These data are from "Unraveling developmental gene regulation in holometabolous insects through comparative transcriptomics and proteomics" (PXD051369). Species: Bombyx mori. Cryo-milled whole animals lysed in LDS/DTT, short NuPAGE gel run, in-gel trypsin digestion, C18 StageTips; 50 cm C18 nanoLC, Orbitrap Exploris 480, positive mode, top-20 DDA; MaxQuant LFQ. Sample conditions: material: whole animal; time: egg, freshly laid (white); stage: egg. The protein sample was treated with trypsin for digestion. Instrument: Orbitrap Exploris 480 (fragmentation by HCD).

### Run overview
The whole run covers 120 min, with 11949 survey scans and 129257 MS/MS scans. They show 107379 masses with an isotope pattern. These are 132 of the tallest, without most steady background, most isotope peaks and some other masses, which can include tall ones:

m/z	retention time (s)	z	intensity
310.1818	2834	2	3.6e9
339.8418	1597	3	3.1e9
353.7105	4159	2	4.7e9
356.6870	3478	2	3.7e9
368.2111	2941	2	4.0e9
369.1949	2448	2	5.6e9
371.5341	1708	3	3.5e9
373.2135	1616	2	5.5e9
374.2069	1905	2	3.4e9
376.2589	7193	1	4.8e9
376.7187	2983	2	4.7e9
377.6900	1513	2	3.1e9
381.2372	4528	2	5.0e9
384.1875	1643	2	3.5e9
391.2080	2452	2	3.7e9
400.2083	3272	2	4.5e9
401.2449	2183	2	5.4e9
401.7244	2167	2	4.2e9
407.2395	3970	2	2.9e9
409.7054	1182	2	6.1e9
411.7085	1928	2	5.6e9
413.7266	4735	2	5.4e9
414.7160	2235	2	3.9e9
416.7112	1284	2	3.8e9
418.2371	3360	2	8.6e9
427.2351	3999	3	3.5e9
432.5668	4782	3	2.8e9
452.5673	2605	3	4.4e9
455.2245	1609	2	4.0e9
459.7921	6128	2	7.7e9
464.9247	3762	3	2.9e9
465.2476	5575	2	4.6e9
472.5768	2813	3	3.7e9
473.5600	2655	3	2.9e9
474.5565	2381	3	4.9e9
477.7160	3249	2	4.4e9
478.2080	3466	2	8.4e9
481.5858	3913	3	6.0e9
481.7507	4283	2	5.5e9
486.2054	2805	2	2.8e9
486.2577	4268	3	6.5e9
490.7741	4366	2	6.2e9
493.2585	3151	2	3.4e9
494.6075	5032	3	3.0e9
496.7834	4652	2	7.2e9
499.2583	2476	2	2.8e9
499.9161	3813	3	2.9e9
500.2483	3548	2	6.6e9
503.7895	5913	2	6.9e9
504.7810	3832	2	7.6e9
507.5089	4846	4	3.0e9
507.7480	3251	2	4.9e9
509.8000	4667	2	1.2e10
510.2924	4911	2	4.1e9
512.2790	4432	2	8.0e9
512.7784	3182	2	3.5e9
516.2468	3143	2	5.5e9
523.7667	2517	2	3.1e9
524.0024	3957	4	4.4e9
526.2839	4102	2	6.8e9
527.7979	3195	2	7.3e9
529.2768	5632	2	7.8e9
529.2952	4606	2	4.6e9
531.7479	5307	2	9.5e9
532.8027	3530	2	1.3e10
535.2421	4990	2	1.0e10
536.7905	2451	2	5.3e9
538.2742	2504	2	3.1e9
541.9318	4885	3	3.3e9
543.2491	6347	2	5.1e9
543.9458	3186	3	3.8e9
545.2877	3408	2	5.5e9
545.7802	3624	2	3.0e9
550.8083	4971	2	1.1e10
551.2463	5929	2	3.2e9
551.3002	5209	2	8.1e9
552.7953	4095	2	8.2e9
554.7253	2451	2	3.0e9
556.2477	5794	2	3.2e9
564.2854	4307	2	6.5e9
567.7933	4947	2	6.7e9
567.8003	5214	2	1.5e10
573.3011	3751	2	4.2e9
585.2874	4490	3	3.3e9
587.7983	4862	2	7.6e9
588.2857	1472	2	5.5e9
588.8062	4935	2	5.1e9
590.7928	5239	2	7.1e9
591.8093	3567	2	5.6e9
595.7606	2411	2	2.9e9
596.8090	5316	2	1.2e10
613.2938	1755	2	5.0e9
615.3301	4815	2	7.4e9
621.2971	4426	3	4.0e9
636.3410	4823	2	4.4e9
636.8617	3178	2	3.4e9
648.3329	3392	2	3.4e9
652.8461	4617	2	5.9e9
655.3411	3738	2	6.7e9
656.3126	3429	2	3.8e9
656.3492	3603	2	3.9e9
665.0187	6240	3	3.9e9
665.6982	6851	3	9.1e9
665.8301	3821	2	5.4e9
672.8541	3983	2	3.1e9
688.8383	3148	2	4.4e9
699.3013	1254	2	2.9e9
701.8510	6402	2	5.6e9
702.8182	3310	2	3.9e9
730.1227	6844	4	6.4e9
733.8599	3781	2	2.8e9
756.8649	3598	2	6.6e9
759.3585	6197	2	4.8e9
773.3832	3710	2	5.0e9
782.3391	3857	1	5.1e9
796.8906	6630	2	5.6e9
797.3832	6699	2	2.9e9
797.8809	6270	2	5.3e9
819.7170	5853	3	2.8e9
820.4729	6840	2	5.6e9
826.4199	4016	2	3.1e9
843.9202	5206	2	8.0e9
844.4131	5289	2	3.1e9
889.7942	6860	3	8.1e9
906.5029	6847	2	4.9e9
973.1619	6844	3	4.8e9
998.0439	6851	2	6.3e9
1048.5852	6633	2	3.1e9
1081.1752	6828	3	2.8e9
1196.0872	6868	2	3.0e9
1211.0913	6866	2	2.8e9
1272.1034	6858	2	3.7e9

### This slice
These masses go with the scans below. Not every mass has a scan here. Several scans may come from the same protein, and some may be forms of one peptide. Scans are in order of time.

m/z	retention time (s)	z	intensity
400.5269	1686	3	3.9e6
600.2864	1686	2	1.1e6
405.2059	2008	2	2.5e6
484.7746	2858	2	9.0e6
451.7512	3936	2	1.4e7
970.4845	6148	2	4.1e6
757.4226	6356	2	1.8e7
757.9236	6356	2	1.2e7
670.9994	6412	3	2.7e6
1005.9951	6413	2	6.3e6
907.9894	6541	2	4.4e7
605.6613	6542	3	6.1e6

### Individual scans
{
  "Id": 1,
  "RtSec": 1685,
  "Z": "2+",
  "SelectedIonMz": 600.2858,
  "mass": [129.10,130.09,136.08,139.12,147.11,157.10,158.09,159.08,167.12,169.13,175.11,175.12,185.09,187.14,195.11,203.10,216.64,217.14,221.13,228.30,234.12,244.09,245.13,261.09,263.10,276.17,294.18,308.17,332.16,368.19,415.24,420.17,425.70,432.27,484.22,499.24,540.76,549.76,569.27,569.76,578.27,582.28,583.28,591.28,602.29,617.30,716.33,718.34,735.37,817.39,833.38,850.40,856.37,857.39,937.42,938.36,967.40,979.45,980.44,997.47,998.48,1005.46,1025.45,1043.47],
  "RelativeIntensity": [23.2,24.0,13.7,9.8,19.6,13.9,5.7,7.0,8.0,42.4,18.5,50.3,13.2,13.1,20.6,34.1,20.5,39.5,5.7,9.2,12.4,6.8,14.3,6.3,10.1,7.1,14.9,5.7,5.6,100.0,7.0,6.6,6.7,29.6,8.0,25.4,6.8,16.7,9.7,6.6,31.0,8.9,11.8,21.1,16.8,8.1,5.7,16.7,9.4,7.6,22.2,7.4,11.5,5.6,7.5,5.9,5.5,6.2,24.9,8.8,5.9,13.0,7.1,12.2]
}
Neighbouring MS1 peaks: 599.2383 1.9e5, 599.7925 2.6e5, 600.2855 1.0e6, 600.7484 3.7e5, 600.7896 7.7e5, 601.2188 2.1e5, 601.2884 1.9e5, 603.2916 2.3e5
Rank 1: TTFDTSDTRR, 99%
Ions assigned: 158.09 (y1-NH3); 175.11 (a2); 175.12 (y1); 185.09 (b2-H2O); 203.10 (b2); 263.10 (internal FD); 332.16 (b3-H2O); 368.19 (y6++); 415.24 (y3-NH3); 425.70 (y7++); 432.27 (y3); 499.24 (y8++); 540.76 (y9-H2O++); 549.76 (y9++); 591.28 (p-H2O++); 617.30 (y5-NH3); 718.34 (y6-NH3); 735.37 (y6); 833.38 (y7-NH3); 850.40 (y7); 979.45 (y8-H2O); 980.44 (y8-NH3); 997.47 (y8); 1025.45 (b9)

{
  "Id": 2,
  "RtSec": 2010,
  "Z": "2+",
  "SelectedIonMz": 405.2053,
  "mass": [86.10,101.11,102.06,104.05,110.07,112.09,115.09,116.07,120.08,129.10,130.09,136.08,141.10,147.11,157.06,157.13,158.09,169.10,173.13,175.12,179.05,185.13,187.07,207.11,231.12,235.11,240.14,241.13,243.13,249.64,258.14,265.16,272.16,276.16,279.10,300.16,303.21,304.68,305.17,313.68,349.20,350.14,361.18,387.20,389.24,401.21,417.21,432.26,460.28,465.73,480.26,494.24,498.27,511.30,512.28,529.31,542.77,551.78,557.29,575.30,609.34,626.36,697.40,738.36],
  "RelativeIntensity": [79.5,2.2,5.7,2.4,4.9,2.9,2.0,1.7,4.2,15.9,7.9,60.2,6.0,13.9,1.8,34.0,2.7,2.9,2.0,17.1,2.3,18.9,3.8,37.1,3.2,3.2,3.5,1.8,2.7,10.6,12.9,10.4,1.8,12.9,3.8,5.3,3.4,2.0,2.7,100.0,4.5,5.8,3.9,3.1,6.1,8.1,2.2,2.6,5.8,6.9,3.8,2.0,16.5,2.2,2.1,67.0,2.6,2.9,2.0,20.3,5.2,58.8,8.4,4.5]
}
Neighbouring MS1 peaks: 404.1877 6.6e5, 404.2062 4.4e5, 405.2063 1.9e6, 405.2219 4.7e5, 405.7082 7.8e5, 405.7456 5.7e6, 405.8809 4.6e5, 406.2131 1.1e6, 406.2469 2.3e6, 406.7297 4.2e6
Rank 1: AYDAIEK, 95%
Ions assigned: 86.10 (immonium L/I); 101.11 (immonium K); 102.06 (immonium E); 129.10 (y1-H2O); 130.09 (y1-NH3); 136.08 (immonium Y); 147.11 (y1); 207.11 (a2); 235.11 (b2); 258.14 (y2-H2O); 276.16 (y2); 300.16 (internal DAI); 350.14 (b3); 389.24 (y3); 460.28 (y4); 557.29 (y5-H2O); 575.30 (y5); 738.36 (y6)

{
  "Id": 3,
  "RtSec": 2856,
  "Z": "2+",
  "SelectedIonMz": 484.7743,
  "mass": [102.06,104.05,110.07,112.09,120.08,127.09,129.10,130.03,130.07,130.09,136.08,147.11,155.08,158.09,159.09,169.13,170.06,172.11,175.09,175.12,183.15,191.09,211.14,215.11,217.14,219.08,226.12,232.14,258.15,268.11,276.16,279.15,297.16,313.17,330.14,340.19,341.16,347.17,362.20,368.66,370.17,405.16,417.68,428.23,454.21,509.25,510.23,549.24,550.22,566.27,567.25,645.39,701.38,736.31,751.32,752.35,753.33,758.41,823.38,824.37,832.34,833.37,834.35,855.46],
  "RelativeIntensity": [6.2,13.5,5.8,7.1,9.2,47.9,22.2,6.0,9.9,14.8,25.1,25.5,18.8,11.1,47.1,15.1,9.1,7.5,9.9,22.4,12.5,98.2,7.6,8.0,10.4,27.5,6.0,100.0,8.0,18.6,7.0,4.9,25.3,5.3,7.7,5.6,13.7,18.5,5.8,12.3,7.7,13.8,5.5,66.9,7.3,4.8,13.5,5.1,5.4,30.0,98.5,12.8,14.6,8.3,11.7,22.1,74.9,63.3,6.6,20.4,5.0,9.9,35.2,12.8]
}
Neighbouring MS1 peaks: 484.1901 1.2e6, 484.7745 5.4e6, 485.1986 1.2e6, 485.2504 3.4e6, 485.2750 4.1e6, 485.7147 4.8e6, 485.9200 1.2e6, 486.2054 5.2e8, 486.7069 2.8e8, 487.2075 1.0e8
Rank 1: LPGGSAPLEK, 99%
Ions assigned: 102.06 (immonium E); 129.10 (y1-H2O); 130.09 (y1-NH3); 147.11 (y1); 183.15 (a2); 211.14 (b2); 258.15 (y2-H2O); 276.16 (y2); 428.23 (y9++); 701.38 (y7); 758.41 (y8); 855.46 (y9)
Another precursor seems to contribute: M(+15.99)AWGYNGR [z=2] - 175.12 (y1); 219.08 (b2); 232.14 (y2); 405.16 (b3); 509.25 (y4); 566.27 (y5); 752.35 (y6); 823.38 (y7)

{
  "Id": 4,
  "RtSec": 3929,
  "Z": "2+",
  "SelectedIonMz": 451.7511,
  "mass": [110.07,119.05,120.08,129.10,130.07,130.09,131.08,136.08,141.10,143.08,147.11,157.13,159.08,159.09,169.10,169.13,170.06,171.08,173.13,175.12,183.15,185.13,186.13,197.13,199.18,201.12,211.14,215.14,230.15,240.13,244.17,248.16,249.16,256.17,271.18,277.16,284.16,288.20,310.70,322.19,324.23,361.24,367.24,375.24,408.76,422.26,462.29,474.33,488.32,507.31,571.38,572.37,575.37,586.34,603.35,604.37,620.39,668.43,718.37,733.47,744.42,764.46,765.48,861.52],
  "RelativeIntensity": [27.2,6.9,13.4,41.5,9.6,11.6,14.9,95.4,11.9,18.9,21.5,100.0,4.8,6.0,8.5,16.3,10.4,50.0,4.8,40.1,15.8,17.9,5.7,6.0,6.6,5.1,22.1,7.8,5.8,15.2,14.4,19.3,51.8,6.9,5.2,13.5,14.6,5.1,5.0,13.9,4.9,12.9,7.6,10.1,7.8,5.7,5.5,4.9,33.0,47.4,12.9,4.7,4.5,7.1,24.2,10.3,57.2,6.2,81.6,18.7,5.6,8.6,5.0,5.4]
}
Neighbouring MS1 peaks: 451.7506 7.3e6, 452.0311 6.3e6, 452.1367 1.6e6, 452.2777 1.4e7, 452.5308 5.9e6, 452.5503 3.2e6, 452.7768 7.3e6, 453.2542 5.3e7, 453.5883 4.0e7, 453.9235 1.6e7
Rank 1: AIDDLSLR, 99%
Ions assigned: 157.13 (a2); 175.12 (y1); 185.13 (b2); 271.18 (y2-NH3); 288.20 (y2); 375.24 (y3); 488.32 (y4); 603.35 (y5); 718.37 (y6)

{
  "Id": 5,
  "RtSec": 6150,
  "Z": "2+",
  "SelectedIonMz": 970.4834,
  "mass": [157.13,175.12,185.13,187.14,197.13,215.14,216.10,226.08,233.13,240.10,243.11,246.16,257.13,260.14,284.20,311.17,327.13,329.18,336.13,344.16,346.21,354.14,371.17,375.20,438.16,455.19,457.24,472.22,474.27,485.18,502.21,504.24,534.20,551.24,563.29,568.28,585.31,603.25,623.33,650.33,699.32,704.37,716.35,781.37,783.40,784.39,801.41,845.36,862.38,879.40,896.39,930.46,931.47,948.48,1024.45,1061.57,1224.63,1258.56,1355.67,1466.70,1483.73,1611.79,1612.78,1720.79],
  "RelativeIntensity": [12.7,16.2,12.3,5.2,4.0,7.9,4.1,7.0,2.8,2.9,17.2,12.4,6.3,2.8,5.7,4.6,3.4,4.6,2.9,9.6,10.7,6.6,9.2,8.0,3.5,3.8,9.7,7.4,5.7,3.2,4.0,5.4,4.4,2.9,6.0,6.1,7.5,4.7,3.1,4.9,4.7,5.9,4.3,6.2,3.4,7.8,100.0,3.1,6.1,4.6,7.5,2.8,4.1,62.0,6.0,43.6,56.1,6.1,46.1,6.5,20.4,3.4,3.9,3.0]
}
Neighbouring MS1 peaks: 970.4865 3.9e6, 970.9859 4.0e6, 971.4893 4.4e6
Rank 1: ITNQQMYLFPSLEEAR, 99%
Ions assigned: 175.12 (y1); 187.14 (a2); 197.13 (b2-H2O); 215.14 (b2); 216.10 (internal TN); 243.11 (internal NQ); 246.16 (y2); 257.13 (internal QQ); 311.17 (b3-H2O); 329.18 (b3); 344.16 (internal TNQ); 371.17 (internal NQQ); 375.20 (y3); 457.24 (b4); 472.22 (internal TNQQ); 502.21 (internal NQQM); 504.24 (y4); 568.28 (b5-NH3); 585.31 (b5); 699.32 (b6-NH3); 704.37 (y6); 716.35 (b6); 783.40 (y7-H2O); 784.39 (y7-NH3); 801.41 (y7); 862.38 (b7-NH3); 879.40 (b7); 948.48 (y8); 1061.57 (y9); 1224.63 (y10); 1355.67 (y11); 1466.70 (y12-NH3); 1483.73 (y12); 1611.79 (y13); 1612.78 (y13 isotope)

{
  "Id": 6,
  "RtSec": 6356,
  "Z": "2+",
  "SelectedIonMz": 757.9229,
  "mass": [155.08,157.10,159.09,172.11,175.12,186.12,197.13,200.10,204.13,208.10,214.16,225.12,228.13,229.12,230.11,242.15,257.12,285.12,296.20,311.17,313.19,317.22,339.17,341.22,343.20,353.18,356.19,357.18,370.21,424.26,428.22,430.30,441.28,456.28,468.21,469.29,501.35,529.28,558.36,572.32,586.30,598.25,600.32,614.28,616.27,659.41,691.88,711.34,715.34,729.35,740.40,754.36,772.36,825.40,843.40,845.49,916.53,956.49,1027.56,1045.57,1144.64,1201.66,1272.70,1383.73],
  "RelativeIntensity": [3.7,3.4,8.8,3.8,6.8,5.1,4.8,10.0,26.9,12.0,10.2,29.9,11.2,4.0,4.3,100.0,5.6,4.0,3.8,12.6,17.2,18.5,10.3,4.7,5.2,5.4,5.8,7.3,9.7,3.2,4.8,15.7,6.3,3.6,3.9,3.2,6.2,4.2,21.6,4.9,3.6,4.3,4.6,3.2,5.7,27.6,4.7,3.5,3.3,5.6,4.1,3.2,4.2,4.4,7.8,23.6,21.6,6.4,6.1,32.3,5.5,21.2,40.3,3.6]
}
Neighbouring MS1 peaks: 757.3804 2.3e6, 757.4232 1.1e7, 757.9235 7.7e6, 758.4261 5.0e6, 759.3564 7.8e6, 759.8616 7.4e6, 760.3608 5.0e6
Rank 1: LQAGVEAWTGALLGK selected as M+1, 99%
Ions assigned: 157.10 (internal GV); 159.09 (immonium W); 172.11 (internal QA-CO); 186.12 (y2-H2O); 200.10 (internal QA); 204.13 (y2); 214.16 (a2); 225.12 (b2-NH3); 228.13 (internal AGV); 229.12 (internal VE); 230.11 (internal TGA); 242.15 (b2); 257.12 (internal QAG); 313.19 (b3); 317.22 (y3); 343.20 (internal TGAL); 353.18 (b4-NH3); 356.19 (internal QAGV); 357.18 (internal AGVE); 370.21 (b4); 430.30 (y4); 558.36 (y6); 659.41 (y7); 691.88 (y14-H2O++); 845.49 (y8); 916.53 (y9); 956.49 (b9); 1027.56 (y10-H2O); 1045.57 (y10); 1144.64 (y11); 1201.66 (y12); 1272.70 (y13); 1383.73 (y14-NH3)

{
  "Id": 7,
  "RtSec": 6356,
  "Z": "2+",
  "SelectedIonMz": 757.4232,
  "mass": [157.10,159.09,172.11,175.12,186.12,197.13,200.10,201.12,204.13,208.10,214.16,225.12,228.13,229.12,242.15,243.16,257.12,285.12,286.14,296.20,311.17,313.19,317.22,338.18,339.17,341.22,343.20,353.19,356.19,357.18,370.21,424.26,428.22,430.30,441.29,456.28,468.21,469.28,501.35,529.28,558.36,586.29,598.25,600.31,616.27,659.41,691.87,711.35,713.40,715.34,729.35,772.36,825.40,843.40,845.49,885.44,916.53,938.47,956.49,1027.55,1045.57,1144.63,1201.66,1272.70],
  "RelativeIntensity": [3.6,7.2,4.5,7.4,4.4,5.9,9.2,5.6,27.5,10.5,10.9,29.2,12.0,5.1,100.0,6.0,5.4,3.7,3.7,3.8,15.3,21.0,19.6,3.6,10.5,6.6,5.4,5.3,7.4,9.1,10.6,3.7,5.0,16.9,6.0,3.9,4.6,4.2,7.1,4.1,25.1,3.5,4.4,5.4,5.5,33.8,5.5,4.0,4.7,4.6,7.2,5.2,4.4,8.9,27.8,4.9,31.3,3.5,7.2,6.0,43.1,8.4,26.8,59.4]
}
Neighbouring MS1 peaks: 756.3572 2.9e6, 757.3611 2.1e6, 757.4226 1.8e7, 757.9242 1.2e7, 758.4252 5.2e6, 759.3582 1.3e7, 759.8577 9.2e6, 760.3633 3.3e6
Rank 1: LQAGVEAWTGALLGK, 99%
Ions assigned: 157.10 (internal GV); 159.09 (immonium W); 172.11 (internal QA-CO); 186.12 (y2-H2O); 200.10 (internal QA); 201.12 (internal VE-CO); 204.13 (y2); 214.16 (a2); 225.12 (b2-NH3); 228.13 (internal AGV); 229.12 (internal VE); 242.15 (b2); 257.12 (internal QAG); 286.14 (internal GVE); 313.19 (b3); 317.22 (y3); 343.20 (internal TGAL); 353.19 (b4-NH3); 356.19 (internal QAGV); 357.18 (internal AGVE); 370.21 (b4); 430.30 (y4); 558.36 (y6); 659.41 (y7); 691.87 (y14-H2O++); 845.49 (y8); 916.53 (y9); 938.47 (b9-H2O); 956.49 (b9); 1027.55 (y10-H2O); 1045.57 (y10); 1144.63 (y11); 1201.66 (y12); 1272.70 (y13)

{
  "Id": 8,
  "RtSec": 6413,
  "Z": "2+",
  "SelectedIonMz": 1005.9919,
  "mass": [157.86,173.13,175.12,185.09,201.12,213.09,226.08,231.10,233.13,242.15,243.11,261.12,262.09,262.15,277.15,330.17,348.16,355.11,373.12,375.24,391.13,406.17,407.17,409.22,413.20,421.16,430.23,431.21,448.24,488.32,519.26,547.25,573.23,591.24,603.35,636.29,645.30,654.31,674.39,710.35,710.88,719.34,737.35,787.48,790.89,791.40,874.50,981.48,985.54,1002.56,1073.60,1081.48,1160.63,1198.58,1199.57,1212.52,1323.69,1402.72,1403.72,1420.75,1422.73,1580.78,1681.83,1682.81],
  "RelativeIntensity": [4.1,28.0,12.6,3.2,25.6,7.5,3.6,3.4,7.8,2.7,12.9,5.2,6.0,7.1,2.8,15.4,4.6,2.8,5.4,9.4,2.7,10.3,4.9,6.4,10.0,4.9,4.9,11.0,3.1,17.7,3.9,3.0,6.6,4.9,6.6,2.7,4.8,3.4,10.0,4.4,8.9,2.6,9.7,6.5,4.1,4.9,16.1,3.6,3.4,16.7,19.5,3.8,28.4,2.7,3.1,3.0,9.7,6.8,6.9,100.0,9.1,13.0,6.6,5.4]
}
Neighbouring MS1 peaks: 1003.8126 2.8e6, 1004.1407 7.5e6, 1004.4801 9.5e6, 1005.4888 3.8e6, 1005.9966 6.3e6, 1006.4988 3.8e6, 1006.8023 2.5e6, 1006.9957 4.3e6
Rank 1: SLETC(+57.02)PYSAQSLADILSR, 99%
Ions assigned: 173.13 (a2); 175.12 (y1); 201.12 (b2); 213.09 (internal ET-H2O); 231.10 (internal ET); 233.13 (internal PY-CO); 261.12 (internal PY); 262.09 (internal TC(+57.02)); 262.15 (y2); 330.17 (b3); 348.16 (internal PYS); 373.12 (internal ETC(+57.02)-H2O); 375.24 (y3); 391.13 (internal ETC(+57.02)); 413.20 (b4-H2O); 421.16 (internal C(+57.02)PY); 431.21 (b4); 488.32 (y4); 547.25 (internal PYSAQ); 591.24 (b5); 603.35 (y5); 674.39 (y6); 710.88 (y13++); 787.48 (y7); 790.89 (y14++); 791.40 (y14++ isotope); 874.50 (y8); 1002.56 (y9); 1073.60 (y10); 1160.63 (y11); 1323.69 (y12); 1403.72 (y13-NH3); 1420.75 (y13); 1580.78 (y14); 1681.83 (y15)

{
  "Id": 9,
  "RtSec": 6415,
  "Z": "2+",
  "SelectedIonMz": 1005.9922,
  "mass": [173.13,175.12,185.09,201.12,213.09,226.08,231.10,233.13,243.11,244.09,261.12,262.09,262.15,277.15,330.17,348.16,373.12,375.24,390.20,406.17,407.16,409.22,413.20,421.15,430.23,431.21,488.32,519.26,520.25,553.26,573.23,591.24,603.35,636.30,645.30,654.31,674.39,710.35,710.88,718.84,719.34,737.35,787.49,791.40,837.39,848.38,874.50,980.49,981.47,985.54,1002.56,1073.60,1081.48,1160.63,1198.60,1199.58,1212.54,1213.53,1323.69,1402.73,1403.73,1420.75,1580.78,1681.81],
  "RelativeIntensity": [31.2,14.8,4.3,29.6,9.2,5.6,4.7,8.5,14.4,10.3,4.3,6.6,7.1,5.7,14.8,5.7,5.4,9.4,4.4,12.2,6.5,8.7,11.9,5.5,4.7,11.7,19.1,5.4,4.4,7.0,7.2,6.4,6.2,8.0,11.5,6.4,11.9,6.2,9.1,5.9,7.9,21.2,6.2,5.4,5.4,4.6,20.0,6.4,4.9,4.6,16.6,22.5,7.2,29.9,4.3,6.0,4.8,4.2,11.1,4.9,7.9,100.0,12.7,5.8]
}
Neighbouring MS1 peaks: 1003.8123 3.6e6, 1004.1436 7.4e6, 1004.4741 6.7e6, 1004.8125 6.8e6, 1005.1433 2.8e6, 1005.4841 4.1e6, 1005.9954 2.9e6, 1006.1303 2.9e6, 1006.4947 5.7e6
The same precursor as scan 8 and at about the same time. Recurring here: that scan's y8, y9, y10, y11, y12, y13, y13++ and y14.
Rank 1: SLETC(+57.02)PYSAQSLADILSR, 99%
Ions assigned: 173.13 (a2); 175.12 (y1); 201.12 (b2); 213.09 (internal ET-H2O); 231.10 (internal ET); 233.13 (internal PY-CO); 261.12 (internal PY); 262.09 (internal TC(+57.02)); 262.15 (y2); 330.17 (b3); 348.16 (internal PYS); 375.24 (y3); 413.20 (b4-H2O); 431.21 (b4); 488.32 (y4); 573.23 (b5-H2O); 603.35 (y5); 674.39 (y6); 710.88 (y13++); 874.50 (y8); 985.54 (y9-NH3); 1002.56 (y9); 1073.60 (y10); 1160.63 (y11); 1323.69 (y12); 1402.73 (y13-H2O); 1403.73 (y13-NH3); 1420.75 (y13); 1580.78 (y14)

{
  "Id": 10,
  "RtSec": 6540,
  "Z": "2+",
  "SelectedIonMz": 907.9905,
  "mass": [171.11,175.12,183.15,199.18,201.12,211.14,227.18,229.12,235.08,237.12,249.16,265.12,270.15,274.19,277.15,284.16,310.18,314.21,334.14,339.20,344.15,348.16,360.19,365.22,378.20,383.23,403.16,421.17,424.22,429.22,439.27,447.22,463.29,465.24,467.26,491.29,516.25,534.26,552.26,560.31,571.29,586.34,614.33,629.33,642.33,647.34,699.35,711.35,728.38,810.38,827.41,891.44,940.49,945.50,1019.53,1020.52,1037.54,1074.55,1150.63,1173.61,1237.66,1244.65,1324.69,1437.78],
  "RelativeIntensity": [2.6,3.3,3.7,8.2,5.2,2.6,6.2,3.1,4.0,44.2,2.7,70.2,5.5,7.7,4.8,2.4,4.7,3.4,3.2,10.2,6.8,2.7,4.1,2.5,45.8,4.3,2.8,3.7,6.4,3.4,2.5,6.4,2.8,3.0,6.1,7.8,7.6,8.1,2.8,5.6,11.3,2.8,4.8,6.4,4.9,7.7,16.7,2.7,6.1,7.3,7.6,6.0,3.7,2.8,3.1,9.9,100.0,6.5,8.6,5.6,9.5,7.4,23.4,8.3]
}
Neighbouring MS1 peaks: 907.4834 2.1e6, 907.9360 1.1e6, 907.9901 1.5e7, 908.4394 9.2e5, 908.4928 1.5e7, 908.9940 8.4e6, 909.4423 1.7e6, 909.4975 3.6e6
Rank 1: VEDLLAVEEQISVDVR selected as M+1, 60%
Ions assigned: 175.12 (y1); 201.12 (a2); 229.12 (b2); 274.19 (y2); 344.15 (b3); 945.50 (y8); 1074.55 (y9); 1173.61 (y10); 1244.65 (y11)

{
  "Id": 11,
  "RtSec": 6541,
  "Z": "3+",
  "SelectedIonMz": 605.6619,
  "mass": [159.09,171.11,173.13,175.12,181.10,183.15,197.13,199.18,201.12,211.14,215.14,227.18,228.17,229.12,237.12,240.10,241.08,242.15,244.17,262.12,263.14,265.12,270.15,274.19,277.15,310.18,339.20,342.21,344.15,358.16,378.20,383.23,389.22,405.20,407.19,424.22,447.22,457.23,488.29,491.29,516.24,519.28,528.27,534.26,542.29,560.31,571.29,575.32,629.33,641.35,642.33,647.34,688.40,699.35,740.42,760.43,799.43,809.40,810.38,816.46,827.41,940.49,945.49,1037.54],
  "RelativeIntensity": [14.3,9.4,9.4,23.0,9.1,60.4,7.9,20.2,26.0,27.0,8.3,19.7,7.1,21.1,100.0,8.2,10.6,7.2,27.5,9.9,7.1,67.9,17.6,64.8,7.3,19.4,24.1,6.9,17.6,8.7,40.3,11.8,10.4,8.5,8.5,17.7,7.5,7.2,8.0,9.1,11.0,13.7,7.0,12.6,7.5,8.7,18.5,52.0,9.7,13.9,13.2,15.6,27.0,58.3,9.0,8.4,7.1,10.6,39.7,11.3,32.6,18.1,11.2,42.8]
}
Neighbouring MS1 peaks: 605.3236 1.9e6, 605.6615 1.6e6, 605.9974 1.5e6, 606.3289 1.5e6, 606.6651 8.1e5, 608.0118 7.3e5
Rank 1: VEDLLAVEEQISVDVR selected as M+1, 90%
Ions assigned: 175.12 (y1); 201.12 (a2); 229.12 (b2); 274.19 (y2); 342.21 (internal DLL); 344.15 (b3); 358.16 (internal EDL); 389.22 (y3); 457.23 (b4); 488.29 (y4); 575.32 (y5); 641.35 (b6); 688.40 (y6); 740.42 (b7); 799.43 (y7-NH3); 816.46 (y7); 945.49 (y8)

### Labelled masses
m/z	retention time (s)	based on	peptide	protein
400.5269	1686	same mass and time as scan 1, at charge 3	TTFDTSDTRR	Dynein heavy chain, cytoplasmic (A0A8R2M4E9)
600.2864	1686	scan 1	TTFDTSDTRR	Dynein heavy chain, cytoplasmic (A0A8R2M4E9)
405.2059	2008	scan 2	AYDAIEK	Dynein heavy chain, cytoplasmic (A0A8R2M4E9)
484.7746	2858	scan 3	LPGGSAPLEK	Dynein heavy chain, cytoplasmic (A0A8R2M4E9)
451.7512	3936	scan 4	AIDDLSLR	Dynein heavy chain, cytoplasmic (A0A8R2M4E9)
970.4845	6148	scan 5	ITNQQMYLFPSLEEAR	Dynein heavy chain, cytoplasmic (A0A8R2M4E9)
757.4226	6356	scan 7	LQAGVEAWTGALLGK	Dynein heavy chain, cytoplasmic (A0A8R2M4E9)
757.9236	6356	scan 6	LQAGVEAWTGALLGK selected as M+1	Dynein heavy chain, cytoplasmic (A0A8R2M4E9)
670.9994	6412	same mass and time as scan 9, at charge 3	SLETC(+57.02)PYSAQSLADILSR	Dynein heavy chain, cytoplasmic (A0A8R2M4E9)
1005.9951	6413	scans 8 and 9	SLETC(+57.02)PYSAQSLADILSR	Dynein heavy chain, cytoplasmic (A0A8R2M4E9)
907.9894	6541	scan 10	VEDLLAVEEQISVDVR selected as M+1 (uncertain)	Dynein heavy chain, cytoplasmic (A0A8R2M4E9), if the peptide is right
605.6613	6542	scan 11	VEDLLAVEEQISVDVR selected as M+1	Dynein heavy chain, cytoplasmic (A0A8R2M4E9)

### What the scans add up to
- Scans 1, 2, 3, 4, 5, 6, 7, 8, 9 and 11: 8 peptides of Dynein heavy chain, cytoplasmic (A0A8R2M4E9). These scans cover residues 851-884, 888-895, 919-933, 968-983, 1027-1043 and 1092-1101 of its 4673 residues. Scan 10 may belong here too.